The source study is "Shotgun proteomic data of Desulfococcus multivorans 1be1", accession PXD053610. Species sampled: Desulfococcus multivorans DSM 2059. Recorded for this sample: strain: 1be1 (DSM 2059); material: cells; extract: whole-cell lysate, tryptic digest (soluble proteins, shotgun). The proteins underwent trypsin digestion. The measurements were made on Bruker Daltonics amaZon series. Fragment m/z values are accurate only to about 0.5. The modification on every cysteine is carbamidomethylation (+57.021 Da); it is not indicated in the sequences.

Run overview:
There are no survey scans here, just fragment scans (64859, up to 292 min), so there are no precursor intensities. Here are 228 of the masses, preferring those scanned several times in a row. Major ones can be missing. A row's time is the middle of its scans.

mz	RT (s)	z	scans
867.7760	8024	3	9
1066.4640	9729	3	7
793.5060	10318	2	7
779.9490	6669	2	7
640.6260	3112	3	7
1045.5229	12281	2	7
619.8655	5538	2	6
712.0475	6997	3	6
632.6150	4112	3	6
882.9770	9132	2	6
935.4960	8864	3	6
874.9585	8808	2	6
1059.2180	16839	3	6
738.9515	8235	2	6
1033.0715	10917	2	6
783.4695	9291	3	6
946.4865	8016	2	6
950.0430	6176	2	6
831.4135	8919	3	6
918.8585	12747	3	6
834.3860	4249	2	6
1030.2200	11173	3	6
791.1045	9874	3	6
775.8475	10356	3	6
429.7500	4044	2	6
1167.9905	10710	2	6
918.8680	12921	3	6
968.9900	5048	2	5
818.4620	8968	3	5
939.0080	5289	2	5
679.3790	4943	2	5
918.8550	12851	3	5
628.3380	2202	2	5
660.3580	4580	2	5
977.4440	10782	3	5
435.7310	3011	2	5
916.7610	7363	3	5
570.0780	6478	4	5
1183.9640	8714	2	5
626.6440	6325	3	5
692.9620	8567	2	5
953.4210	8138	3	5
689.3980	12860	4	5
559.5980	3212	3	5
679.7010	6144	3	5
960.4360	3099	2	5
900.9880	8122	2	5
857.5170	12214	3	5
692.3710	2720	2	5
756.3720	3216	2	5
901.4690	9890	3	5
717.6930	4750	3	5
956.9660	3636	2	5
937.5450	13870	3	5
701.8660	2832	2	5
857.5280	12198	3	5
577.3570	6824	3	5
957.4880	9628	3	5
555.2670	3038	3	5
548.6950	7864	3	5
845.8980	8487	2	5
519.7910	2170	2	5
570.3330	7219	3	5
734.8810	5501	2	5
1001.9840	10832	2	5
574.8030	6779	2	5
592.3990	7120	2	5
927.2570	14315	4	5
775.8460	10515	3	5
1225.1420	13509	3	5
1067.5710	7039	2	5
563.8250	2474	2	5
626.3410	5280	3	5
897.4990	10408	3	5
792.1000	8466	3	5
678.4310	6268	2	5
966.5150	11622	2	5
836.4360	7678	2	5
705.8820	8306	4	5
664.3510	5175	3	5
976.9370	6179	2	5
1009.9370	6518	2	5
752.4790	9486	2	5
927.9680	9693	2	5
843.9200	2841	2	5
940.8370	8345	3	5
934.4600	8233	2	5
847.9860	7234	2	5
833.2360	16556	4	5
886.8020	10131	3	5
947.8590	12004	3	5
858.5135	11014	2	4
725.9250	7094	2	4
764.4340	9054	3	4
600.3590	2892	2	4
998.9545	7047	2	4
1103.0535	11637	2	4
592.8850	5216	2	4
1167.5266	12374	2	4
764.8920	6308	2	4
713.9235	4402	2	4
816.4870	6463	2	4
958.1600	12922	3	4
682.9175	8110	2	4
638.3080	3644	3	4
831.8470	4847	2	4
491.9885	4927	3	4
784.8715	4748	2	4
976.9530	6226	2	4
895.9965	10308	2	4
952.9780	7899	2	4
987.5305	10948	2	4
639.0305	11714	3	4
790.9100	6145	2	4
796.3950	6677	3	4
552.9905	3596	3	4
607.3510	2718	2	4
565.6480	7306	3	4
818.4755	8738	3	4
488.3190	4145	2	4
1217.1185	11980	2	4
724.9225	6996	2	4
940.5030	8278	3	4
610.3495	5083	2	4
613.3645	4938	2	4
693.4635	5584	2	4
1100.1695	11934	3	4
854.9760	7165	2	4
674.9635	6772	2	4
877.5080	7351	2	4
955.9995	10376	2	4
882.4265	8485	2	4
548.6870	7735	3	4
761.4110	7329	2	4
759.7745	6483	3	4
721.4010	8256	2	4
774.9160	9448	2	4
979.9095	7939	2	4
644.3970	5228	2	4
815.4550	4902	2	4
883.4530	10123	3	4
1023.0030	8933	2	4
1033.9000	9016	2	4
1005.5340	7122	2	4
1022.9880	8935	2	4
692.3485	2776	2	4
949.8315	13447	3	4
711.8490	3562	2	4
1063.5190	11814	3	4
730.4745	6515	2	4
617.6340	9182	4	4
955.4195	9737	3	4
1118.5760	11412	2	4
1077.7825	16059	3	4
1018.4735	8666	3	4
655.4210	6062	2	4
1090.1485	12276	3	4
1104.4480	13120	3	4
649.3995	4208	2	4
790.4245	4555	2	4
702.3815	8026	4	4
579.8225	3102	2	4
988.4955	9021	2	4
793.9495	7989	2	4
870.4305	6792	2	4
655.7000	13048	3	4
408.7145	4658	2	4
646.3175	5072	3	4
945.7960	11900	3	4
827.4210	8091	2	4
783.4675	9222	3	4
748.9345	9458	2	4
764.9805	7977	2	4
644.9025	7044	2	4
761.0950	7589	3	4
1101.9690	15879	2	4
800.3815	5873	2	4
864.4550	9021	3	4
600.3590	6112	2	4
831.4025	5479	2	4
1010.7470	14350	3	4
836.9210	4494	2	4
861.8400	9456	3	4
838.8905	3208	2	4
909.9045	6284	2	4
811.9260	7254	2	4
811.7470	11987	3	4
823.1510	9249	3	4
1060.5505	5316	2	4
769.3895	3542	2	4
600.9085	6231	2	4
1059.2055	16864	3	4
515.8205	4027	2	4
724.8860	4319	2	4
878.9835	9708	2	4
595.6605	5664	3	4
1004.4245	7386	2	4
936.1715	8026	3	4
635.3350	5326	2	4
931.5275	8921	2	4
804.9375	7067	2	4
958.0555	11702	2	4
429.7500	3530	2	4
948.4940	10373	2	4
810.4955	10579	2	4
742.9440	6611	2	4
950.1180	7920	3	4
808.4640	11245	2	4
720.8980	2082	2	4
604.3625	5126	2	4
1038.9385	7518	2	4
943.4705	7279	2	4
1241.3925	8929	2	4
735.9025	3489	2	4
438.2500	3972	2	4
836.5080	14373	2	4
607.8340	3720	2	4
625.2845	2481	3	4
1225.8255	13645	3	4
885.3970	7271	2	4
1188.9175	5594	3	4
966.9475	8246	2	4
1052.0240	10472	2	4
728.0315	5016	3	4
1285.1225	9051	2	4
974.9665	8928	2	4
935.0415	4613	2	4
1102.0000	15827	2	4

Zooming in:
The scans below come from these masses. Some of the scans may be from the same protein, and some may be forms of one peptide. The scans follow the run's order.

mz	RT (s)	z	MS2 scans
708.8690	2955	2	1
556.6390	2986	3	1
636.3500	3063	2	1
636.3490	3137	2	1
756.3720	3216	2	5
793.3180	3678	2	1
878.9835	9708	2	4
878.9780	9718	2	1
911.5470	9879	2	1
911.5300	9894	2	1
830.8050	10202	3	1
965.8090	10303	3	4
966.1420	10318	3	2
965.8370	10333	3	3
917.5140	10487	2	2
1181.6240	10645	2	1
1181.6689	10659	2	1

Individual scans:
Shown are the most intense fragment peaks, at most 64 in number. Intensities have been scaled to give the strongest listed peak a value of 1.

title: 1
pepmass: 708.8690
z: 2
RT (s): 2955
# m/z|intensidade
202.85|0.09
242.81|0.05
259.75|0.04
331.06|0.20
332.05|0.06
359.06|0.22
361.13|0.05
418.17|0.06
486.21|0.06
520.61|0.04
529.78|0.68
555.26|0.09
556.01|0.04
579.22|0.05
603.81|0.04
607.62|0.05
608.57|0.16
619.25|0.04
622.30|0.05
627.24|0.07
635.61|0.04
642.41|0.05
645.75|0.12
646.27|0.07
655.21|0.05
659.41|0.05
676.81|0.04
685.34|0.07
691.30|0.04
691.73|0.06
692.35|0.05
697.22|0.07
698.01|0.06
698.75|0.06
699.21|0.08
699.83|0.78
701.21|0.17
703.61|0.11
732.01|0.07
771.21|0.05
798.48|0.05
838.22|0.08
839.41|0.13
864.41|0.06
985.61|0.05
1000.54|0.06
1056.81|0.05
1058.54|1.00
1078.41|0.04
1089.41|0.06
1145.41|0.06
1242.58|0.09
Fragment ions: 202.85: b2, 331.06: a4, 359.06: b4, 361.13: y3, 418.17: y4, 529.78: y10 2+, 555.26: y5, 579.22: y11 2+, 619.25: b6, 692.35: a7, 697.22: y7, 699.83: prec-H2O 2+, 798.48: y8, 1058.54: y10, 1242.58: b13
Proposed sequence: AMGVPYTAAHGSVR, probability 0.99

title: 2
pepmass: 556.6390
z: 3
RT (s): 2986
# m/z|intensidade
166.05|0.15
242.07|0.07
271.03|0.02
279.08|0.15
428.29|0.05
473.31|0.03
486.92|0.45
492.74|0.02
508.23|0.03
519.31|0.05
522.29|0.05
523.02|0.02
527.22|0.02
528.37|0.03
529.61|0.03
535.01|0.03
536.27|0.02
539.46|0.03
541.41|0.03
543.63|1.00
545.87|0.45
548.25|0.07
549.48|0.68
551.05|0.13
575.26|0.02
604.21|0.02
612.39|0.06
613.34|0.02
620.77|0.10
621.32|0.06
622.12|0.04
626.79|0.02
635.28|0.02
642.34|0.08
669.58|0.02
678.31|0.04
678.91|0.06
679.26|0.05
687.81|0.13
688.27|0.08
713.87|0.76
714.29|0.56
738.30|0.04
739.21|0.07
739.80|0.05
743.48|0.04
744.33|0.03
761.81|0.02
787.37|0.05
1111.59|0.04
Fragment ions: 166.05: y2 2+, 242.07: b2, 279.08: b5 2+ or y4 2+, 428.29: b4, 551.05: prec-H2O 3+, 620.77: y11 2+, 678.31: y12 2+, 713.87: y13 2+
Proposed sequence: LKADEAPTLGDPERR, probability 0.70

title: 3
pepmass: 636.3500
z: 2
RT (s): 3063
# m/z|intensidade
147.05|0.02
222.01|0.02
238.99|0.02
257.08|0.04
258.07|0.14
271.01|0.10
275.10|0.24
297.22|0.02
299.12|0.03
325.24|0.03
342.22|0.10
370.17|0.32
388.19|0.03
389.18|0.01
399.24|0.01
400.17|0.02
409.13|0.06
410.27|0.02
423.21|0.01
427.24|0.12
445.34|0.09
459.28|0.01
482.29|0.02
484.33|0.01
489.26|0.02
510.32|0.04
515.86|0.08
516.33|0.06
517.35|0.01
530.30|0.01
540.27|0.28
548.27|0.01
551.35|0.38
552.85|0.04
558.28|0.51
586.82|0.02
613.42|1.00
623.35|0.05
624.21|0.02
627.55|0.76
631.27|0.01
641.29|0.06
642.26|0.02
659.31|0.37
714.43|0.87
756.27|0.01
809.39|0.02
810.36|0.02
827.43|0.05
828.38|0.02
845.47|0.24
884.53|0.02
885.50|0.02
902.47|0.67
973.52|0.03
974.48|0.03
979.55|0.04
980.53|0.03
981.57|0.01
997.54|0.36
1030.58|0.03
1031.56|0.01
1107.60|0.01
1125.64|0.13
Fragment ions: 257.08: y2-H2O, 258.07: y2-NH3, 275.10: y2, 299.12: b4, 342.22: a5, 370.17: b5, 388.19: y3, 409.13: b6-H2O, 427.24: b6, 445.34: y4, 515.86: y11 2+, 516.33: y5, 517.35: y5 iso1, 540.27: b7-H2O, 551.35: y12 2+, 558.28: b7, 613.42: y6, 627.55: prec-H2O 2+, 641.29: b8-H2O, 642.26: b8-H2O iso1, 659.31: b8, 714.43: y7, 809.39: b10-H2O, 845.47: y8, 902.47: y9, 973.52: y10, 979.55: b12-H2O, 997.54: b12, 1030.58: y11, 1031.56: y11 iso1, 1107.60: b13-H2O, 1125.64: b13
Proposed sequence: VAAGAGMTPAGIQK, probability 0.99

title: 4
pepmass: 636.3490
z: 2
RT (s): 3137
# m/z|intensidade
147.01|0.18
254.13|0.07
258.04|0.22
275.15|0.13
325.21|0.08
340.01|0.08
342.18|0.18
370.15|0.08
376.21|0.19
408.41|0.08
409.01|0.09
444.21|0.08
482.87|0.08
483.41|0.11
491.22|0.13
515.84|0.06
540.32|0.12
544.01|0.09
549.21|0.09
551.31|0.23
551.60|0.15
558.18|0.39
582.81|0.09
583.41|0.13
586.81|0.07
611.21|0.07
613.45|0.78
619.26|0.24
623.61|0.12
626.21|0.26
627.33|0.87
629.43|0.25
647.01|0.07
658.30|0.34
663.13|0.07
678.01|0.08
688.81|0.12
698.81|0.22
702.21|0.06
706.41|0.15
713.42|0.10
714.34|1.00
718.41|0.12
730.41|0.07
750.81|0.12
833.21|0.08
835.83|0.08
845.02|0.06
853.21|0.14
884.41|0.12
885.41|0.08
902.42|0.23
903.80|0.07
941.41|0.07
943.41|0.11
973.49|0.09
Same precursor as scan 3. The peaks in common include that scan's b7, y2, y6, y7, y9, y10, y11 2+ and y12 2+.
Fragment ions: 147.01: y1, 258.04: y2-NH3, 275.15: y2, 342.18: a5, 515.84: y11 2+, 551.31: y12 2+, 558.18: b7, 586.81: y13 2+, 613.45: y6, 627.33: prec-H2O 2+, 714.34: y7, 884.41: b11, 902.42: y9, 973.49: y10
Proposed sequence: VAAGAGMTPAGIQK, probability 0.99

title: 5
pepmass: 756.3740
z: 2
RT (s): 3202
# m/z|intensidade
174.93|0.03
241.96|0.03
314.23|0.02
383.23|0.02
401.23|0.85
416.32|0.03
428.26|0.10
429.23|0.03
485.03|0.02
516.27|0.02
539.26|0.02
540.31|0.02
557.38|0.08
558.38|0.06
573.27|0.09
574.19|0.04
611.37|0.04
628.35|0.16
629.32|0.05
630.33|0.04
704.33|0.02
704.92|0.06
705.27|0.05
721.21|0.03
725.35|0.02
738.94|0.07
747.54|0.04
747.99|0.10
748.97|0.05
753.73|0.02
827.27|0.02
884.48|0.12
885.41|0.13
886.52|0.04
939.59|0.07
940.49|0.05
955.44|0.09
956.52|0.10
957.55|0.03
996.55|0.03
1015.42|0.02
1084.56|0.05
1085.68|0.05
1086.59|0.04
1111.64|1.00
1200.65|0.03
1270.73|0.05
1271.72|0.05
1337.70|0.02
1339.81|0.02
Fragment ions: 383.23: y3-H2O, 401.23: y3, 428.26: b4, 429.23: b4 iso1, 516.27: y4, 539.26: b5-H2O, 540.31: b5-NH3, 557.38: b5, 573.27: y5, 574.19: y5 iso1, 611.37: b6-NH3, 628.35: b6, 629.32: b6 iso1, 725.35: b7, 747.54: prec-H2O 2+, 884.48: y8, 939.59: b9, 940.49: b9 iso1, 955.44: y9, 996.55: b10, 1084.56: y10, 1085.68: y10 iso1, 1111.64: b11, 1270.73: y12, 1337.70: b13
Proposed sequence: LKADEAPTLGDPER, probability 0.99

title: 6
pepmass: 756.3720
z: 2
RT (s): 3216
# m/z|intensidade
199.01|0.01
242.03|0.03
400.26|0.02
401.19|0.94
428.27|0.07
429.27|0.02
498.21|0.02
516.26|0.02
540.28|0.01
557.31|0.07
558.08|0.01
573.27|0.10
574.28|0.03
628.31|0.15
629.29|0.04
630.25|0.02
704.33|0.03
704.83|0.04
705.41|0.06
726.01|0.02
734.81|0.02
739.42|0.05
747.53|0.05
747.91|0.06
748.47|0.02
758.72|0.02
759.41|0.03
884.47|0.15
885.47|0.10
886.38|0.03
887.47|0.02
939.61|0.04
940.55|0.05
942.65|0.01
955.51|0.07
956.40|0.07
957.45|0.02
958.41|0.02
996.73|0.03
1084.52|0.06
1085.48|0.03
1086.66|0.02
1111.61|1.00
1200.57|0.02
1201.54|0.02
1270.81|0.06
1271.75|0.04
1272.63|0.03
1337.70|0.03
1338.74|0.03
The same precursor as scan 5 and at about the same time. Recurring here: that scan's b11, b13, y3, y4, y5, y8, y9 and y10.
Fragment ions: 400.26: a4, 401.19: y3, 428.27: b4, 429.27: b4 iso1, 498.21: y4-H2O, 516.26: y4, 540.28: b5-NH3, 557.31: b5, 573.27: y5, 574.28: y5 iso1, 628.31: b6, 629.29: b6 iso1, 747.53: prec-H2O 2+, 884.47: y8, 885.47: y8 iso1, 939.61: b9, 955.51: y9, 1084.52: y10, 1085.48: y10 iso1, 1111.61: b11, 1337.70: b13, 1338.74: b13 iso1
Proposed sequence: LKADEAPTLGDPER, probability 0.99

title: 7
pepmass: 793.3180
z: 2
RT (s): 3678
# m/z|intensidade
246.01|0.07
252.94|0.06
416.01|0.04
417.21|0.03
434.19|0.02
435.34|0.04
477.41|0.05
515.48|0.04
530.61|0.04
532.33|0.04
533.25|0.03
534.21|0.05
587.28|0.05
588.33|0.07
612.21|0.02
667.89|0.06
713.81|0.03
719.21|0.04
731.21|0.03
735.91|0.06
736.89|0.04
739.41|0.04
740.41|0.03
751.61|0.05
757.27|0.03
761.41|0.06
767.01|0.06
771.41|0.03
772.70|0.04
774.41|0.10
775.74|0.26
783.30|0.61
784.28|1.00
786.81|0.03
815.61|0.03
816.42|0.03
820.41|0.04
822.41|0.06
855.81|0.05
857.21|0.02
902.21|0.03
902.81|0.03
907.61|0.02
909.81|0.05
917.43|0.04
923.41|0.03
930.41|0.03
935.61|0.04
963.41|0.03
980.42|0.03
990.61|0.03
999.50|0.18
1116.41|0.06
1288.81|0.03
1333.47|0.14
Fragment ions: 246.01: y2, 252.94: b2, 416.01: b3, 434.19: y4, 735.91: y13 2+, 784.28: prec-H2O 2+, 902.21: y8, 999.50: y9, 1333.47: y12
Proposed sequence: DHYGNPSSMYGMAR, probability 0.90

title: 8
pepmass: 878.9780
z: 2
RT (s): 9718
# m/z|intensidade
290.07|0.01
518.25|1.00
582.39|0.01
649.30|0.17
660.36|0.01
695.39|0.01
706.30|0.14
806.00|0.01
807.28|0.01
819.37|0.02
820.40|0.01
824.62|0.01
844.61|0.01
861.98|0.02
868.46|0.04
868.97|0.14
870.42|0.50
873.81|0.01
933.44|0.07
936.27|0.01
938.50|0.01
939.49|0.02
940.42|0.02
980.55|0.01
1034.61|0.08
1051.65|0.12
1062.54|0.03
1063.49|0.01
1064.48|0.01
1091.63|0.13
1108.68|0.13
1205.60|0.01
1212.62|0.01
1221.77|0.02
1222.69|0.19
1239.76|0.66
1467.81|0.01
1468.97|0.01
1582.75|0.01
Fragment ions: 518.25: y4, 582.39: b5, 649.30: y5, 706.30: y6, 870.42: prec-H2O 2+, 933.44: y8, 1034.61: b9-NH3, 1051.65: b9, 1062.54: y9, 1063.49: y9 iso1, 1091.63: b10-NH3, 1108.68: b10, 1222.69: b11-NH3, 1239.76: b11, 1467.81: b13, 1468.97: b13 iso1
Proposed sequence: QINILLENLGMPMDR, probability 0.99

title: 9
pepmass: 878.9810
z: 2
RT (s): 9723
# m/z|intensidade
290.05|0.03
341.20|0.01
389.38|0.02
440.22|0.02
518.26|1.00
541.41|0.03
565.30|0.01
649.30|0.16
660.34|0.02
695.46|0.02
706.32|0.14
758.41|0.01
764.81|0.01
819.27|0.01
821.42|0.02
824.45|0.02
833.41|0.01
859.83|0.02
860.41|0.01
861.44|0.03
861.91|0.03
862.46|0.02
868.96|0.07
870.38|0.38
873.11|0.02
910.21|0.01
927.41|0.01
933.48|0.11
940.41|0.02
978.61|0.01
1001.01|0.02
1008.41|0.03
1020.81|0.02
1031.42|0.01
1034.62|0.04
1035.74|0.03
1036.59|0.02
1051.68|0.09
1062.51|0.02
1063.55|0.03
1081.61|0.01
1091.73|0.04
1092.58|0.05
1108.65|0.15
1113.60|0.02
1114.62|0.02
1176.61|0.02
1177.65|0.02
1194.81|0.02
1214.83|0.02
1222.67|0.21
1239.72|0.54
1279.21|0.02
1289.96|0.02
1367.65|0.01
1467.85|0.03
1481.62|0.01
Same precursor as scan 8 and at about the same time. The peaks in common include scan 8's b10, b11, b13, y4, y5, y6, y8 and y9.
Fragment ions: 290.05: y2, 518.26: y4, 649.30: y5, 695.46: b6, 706.32: y6, 870.38: prec-H2O 2+, 933.48: y8, 1034.62: b9-NH3, 1035.74: b9-NH3 iso1, 1051.68: b9, 1062.51: y9, 1091.73: b10-NH3, 1108.65: b10, 1222.67: b11-NH3, 1239.72: b11, 1467.85: b13
Proposed sequence: QINILLENLGMPMDR, probability 0.99

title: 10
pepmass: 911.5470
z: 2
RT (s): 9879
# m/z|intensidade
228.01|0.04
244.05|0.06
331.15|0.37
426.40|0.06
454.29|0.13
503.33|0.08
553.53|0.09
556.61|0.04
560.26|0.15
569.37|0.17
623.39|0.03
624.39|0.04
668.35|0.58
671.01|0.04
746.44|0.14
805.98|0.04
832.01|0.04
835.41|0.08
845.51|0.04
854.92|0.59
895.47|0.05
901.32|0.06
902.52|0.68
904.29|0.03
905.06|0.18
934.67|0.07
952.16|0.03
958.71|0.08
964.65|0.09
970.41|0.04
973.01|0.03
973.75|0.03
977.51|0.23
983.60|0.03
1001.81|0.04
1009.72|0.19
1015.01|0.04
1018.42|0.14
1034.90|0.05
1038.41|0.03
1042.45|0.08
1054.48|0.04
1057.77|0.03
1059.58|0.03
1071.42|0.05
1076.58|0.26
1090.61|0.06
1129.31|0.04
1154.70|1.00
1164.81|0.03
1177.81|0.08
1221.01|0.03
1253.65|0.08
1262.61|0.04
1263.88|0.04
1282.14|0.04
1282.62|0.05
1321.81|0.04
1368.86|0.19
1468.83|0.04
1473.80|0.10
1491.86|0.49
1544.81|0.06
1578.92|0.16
Fragment ions: 244.05: y2, 331.15: y3, 426.40: a5, 454.29: b5, 503.33: y5, 560.26: y6, 569.37: b6, 668.35: b7, 746.44: y7, 845.51: y8, 902.52: prec-H2O 2+, 958.71: y9, 977.51: b10, 1057.77: y10, 1076.58: b11, 1154.70: y11, 1253.65: y12, 1368.86: y13, 1473.80: b15-H2O, 1491.86: b15, 1578.92: b16
Proposed sequence: VLAAVDVPVIVWGTASPK, probability 0.99

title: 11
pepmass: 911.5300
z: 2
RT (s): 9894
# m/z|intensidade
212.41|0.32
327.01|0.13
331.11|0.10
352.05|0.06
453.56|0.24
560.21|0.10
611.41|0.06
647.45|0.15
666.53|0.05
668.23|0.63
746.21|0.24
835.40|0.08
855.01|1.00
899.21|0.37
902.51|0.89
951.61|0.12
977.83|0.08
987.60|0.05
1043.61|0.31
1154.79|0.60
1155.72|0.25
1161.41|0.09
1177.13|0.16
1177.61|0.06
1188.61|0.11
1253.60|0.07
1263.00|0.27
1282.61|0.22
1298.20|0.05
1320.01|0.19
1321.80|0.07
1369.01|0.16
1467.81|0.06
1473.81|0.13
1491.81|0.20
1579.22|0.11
The same precursor as scan 10 and at about the same time. Recurring here: that scan's b15, b16, y3, y6, y7, y11, y12 and y13.
Fragment ions: 331.11: y3, 560.21: y6, 668.23: b7, 746.21: y7, 902.51: prec-H2O 2+, 977.83: b10, 1154.79: y11, 1155.72: y11 iso1, 1253.60: y12, 1263.00: b12, 1320.01: b13, 1369.01: y13, 1467.81: y14, 1473.81: b15-H2O, 1491.81: b15, 1579.22: b16
Proposed sequence: VLAAVDVPVIVWGTASPK, probability 0.99

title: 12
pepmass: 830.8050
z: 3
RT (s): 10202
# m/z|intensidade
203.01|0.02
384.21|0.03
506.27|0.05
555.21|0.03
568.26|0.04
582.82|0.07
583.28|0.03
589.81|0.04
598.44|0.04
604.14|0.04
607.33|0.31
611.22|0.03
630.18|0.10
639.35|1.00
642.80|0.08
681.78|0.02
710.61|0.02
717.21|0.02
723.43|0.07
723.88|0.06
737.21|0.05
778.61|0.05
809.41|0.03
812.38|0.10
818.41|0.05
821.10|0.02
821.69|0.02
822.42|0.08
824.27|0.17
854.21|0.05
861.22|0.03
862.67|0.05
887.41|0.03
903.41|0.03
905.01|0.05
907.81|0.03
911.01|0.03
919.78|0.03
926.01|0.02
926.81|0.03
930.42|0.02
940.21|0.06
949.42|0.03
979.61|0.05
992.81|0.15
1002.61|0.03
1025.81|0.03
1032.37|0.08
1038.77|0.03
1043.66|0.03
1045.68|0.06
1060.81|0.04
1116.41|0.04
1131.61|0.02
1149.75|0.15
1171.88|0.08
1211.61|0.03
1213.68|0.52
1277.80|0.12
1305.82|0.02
Fragment ions: 506.27: y4, 604.14: b12 2+, 607.33: y11 2+, 639.35: b13 2+, 642.80: y12 2+, 992.81: b20 2+, 1043.66: b21 2+, 1045.68: y9, 1213.68: y11, 1277.80: b13
Proposed sequence: KLPAAEIDLAALAPAPDLTITEEK, probability 0.90

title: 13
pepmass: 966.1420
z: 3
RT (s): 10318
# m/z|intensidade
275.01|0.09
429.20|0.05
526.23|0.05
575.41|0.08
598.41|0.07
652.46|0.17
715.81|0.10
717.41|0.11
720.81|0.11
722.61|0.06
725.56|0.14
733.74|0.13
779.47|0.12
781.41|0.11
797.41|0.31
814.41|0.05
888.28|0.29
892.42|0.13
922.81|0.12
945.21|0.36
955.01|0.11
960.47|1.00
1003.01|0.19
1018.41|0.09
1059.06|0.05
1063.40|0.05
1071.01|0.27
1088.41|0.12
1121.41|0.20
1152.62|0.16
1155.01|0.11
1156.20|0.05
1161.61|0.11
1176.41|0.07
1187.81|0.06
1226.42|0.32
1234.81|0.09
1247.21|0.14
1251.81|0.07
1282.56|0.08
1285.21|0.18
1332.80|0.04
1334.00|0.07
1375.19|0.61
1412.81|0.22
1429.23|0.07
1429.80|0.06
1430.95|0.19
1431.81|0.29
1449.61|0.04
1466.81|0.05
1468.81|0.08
Fragment ions: 429.20: y3-NH3, 575.41: y4, 652.46: b12 2+, 715.81: y12 2+, 722.61: y5, 733.74: b13 2+, 779.47: y6, 797.41: y13 2+, 888.28: b16 2+, 892.42: y7, 922.81: y24 3+, 945.21: b17 2+, 960.47: prec-H2O 3+, 1003.01: b18 2+, 1088.41: b20 2+ or y18-H2O 2+, 1121.41: y9, 1152.62: b21-H2O 2+, 1161.61: b21 2+, 1226.42: b22 2+, 1234.81: y10, 1282.56: b23 2+, 1412.81: y12-H2O, 1430.95: y12, 1449.61: b13-NH3, 1466.81: b13
Proposed sequence: MAAMNQGDDKLQYPVINN[Deamidated]LGFEIWK, probability 0.75; MAAMNQGDDKLQYPVIN[Deamidated]NLGFEIWK, probability 0.25
Localization is not certain.

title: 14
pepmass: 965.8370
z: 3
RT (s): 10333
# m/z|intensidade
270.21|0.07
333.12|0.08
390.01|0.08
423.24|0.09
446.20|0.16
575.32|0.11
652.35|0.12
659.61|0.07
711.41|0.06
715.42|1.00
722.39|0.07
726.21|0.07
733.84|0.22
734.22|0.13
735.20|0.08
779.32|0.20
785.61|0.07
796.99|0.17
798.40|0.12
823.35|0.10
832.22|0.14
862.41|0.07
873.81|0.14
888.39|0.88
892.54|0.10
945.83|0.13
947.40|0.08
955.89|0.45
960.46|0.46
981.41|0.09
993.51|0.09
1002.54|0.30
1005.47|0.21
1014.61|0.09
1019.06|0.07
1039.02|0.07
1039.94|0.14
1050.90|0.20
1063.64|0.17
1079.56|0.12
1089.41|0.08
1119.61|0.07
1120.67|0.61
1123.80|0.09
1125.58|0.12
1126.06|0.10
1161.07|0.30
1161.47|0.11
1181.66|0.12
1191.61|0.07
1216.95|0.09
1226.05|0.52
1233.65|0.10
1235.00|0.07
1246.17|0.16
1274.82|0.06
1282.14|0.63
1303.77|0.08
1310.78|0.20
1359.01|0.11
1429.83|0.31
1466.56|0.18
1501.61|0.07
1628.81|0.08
Fragment ions: 333.12: y2, 390.01: y6 2+, 446.20: y3, 575.32: y4, 652.35: b12 2+, 715.42: y12 2+, 722.39: y5, 733.84: b13 2+, 779.32: y6, 796.99: y13 2+, 823.35: b15-NH3 2+ or b15-H2O 2+, 832.22: b15 2+, 888.39: b16 2+, 945.83: b17 2+, 981.41: y16 2+, 993.51: b18-H2O 2+, 1002.54: b18 2+, 1039.02: y17 2+, 1120.67: y9, 1125.58: y19 2+, 1161.07: b21 2+, 1226.05: b22 2+, 1233.65: y10, 1246.17: y21 2+, 1282.14: b23 2+, 1429.83: y12, 1466.56: b13
Proposed sequence: MAAMNQGDDKLQYPVINNLGFEIWK, probability 0.99

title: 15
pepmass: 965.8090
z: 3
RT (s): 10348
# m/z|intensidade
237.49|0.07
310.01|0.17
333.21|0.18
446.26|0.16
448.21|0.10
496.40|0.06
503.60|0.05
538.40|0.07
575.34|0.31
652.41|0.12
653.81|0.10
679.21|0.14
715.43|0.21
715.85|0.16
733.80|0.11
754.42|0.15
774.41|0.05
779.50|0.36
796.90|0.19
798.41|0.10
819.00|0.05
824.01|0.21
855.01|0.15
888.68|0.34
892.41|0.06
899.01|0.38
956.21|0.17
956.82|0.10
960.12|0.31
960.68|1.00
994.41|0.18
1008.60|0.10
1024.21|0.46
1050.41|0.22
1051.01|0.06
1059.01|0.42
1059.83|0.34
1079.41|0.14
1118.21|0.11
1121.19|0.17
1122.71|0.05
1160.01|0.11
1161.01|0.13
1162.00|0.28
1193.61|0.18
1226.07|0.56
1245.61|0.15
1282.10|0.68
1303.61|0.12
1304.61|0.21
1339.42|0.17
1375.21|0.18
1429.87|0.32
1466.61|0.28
Same precursor as scan 14 and at about the same time. The peaks in common include scan 14's b23 2+, y2, y3, y4, y6, y12, y12 2+ and y13 2+.
Fragment ions: 333.21: y2, 446.26: y3, 503.60: y8 2+, 575.34: y4, 652.41: b12 2+, 715.43: y12 2+, 733.80: b13 2+, 779.50: y6, 796.90: y13 2+, 888.68: b16 2+, 892.41: y7, 960.12: prec-H2O 3+, 1059.01: b19 2+, 1161.01: b21 2+, 1226.07: b22 2+, 1282.10: b23 2+, 1303.61: b12, 1375.21: b24 2+, 1429.87: y12, 1466.61: b13
Proposed sequence: MAAMNQGDDKLQYPVINNLGFEIWK, probability 0.90

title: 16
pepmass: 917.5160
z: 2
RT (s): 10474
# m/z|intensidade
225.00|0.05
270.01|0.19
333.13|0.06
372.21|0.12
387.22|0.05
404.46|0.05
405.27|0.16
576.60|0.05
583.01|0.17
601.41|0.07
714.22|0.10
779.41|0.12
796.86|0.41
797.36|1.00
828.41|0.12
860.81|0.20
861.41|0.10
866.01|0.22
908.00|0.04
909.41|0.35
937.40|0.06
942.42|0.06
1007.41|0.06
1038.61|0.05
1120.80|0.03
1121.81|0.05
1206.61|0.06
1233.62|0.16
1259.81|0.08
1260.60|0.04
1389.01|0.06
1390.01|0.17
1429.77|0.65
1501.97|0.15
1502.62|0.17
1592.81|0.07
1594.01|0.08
Relative to scan 15, this peptide measures about 1061.39 Da lighter. Shared peaks include scan 15's y2, y6, y12 and y13 2+. Moved by the same mass: that scan's b13 to 405.27 (b3 here).
Fragment ions: 225.00: b2-NH3, 333.13: y2, 387.22: b3-H2O, 405.27: b3, 601.41: b5, 714.22: b6, 779.41: y6, 797.36: y13 2+, 828.41: b7, 860.81: y14 2+, 909.41: prec-NH3 2+, 942.42: b8, 1038.61: b9-NH3, 1120.80: y9, 1233.62: y10, 1259.81: b11, 1429.77: y12, 1501.97: b13, 1592.81: y13, 1594.01: y13 iso1
Proposed sequence: LQYPVINNLGFEIWK, probability 0.99

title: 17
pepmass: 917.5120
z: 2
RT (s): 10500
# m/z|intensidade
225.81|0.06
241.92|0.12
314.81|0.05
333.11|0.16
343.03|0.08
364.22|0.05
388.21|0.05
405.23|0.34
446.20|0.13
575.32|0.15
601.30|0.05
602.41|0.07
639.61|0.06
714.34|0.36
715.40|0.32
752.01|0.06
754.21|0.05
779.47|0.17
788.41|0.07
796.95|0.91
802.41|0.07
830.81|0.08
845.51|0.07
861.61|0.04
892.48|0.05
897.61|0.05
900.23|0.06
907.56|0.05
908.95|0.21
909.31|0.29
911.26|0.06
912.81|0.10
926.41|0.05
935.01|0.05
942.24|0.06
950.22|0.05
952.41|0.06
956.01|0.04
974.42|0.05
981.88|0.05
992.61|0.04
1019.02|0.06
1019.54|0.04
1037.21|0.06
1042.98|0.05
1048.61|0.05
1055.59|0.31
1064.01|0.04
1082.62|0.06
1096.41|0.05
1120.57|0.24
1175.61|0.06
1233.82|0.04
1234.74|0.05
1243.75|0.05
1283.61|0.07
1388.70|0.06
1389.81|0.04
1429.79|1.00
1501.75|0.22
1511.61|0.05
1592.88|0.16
The same precursor as scan 16 and at about the same time. Shared peaks include that scan's b6, b13, y2, y6, y9, y12, y13 and y13 2+.
Fragment ions: 333.11: y2, 388.21: b3-NH3, 405.23: b3, 446.20: y3, 575.32: y4, 601.30: b5, 714.34: b6, 779.47: y6, 796.95: y13 2+, 892.48: y7, 909.31: prec-NH3 2+, 1055.59: b9, 1120.57: y9, 1388.70: b12, 1389.81: b12 iso1, 1429.79: y12, 1501.75: b13, 1592.88: y13
Proposed sequence: LQYPVINNLGFEIWK, probability 0.99

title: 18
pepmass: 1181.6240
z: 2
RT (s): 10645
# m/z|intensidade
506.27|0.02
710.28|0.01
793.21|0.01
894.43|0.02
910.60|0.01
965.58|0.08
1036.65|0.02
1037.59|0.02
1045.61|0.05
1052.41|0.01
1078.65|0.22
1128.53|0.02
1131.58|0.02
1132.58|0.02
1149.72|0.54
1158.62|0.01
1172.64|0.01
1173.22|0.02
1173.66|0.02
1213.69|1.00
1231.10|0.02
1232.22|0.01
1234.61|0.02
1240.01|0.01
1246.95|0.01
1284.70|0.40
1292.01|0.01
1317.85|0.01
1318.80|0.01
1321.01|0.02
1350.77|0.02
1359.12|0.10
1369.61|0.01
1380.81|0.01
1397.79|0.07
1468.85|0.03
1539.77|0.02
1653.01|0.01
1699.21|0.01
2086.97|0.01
Compared with scan 12, the neutral mass is about 128.16 Da lighter. The peaks in common include scan 12's y4, y9 and y11. Shifted by that mass: scan 12's b13 to 1149.72 (b12 here).
Fragment ions: 506.27: y4, 965.58: b10, 1045.61: y9, 1078.65: b11, 1131.58: b12-H2O, 1132.58: b12-NH3, 1149.72: b12, 1213.69: y11, 1284.70: y12, 1317.85: b14, 1397.79: y13, 1468.85: y14
Proposed sequence: LPAAEIDLAALAPAPDLTITEEK, probability 0.90

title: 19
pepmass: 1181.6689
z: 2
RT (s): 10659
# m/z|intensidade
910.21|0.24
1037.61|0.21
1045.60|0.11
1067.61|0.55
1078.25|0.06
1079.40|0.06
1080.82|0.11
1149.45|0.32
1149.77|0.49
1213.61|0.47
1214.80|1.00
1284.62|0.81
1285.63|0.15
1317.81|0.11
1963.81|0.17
Same precursor as scan 18 and at about the same time. Shared peaks include that scan's b11, b12, b14, y9, y11 and y12.
Fragment ions: 1045.60: y9, 1067.61: y21-H2O 2+, 1078.25: b11, 1149.77: b12, 1213.61: y11, 1284.62: y12, 1285.63: y12 iso1, 1317.81: b14
Proposed sequence: LPAAEIDLAALAPAPDLTITEEK, probability 0.60

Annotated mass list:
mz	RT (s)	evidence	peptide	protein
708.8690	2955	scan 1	AMGVPYTAAHGSVR	Cysteine desulfurase (S7TP40)
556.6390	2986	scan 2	LKADEAPTLGDPERR (uncertain)	CO dehydrogenase/acetyl-CoA synthase delta subunit, TIM barrel (S7UU38), if the peptide is right
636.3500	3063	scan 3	VAAGAGMTPAGIQK	CO dehydrogenase/acetyl-CoA synthase delta subunit, TIM barrel (S7UU38)
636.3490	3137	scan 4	VAAGAGMTPAGIQK	CO dehydrogenase/acetyl-CoA synthase delta subunit, TIM barrel (S7UU38)
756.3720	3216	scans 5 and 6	LKADEAPTLGDPER	CO dehydrogenase/acetyl-CoA synthase delta subunit, TIM barrel (S7UU38)
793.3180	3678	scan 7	DHYGNPSSMYGMAR	Cysteine desulfurase (S7TP40)
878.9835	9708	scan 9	QINILLENLGMPMDR	CO dehydrogenase/acetyl-CoA synthase delta subunit, TIM barrel (S7UU38)
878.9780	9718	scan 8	QINILLENLGMPMDR	CO dehydrogenase/acetyl-CoA synthase delta subunit, TIM barrel (S7UU38)
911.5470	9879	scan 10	VLAAVDVPVIVWGTASPK	CO dehydrogenase/acetyl-CoA synthase delta subunit, TIM barrel (S7UU38)
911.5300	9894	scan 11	VLAAVDVPVIVWGTASPK	CO dehydrogenase/acetyl-CoA synthase delta subunit, TIM barrel (S7UU38)
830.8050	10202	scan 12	KLPAAEIDLAALAPAPDLTITEEK	CO dehydrogenase/acetyl-CoA synthase delta subunit, TIM barrel (S7UU38)
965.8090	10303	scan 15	MAAMNQGDDKLQYPVINNLGFEIWK	CO dehydrogenase/acetyl-CoA synthase delta subunit, TIM barrel (S7UU38)
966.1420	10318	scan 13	MAAMNQGDDKLQYPVINN[Deamidated]LGFEIWK (site uncertain)	CO dehydrogenase/acetyl-CoA synthase delta subunit, TIM barrel (S7UU38)
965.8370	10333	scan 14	MAAMNQGDDKLQYPVINNLGFEIWK	CO dehydrogenase/acetyl-CoA synthase delta subunit, TIM barrel (S7UU38)
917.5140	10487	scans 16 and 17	LQYPVINNLGFEIWK	CO dehydrogenase/acetyl-CoA synthase delta subunit, TIM barrel (S7UU38)
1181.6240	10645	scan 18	LPAAEIDLAALAPAPDLTITEEK	CO dehydrogenase/acetyl-CoA synthase delta subunit, TIM barrel (S7UU38)
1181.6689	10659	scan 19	LPAAEIDLAALAPAPDLTITEEK (uncertain)	CO dehydrogenase/acetyl-CoA synthase delta subunit, TIM barrel (S7UU38), if the peptide is right

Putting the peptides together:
- Scans 1 and 7: 2 peptides of Cysteine desulfurase (dsmv_0407, S7TP40). These scans cover residues 29-42 and 338-351 of its 390 residues.
- Scans 3, 4, 5, 6, 8, 9, 10, 11, 12, 13, 14, 15, 16, 17 and 18: 8 peptides of CO dehydrogenase/acetyl-CoA synthase delta subunit, TIM barrel (dsmv_0558, S7UU38). These scans cover residues 118-135, 190-204, 230-254, 260-273, 327-350 and 498-511 of its 529 residues. Scans 2 and 19 may belong here too.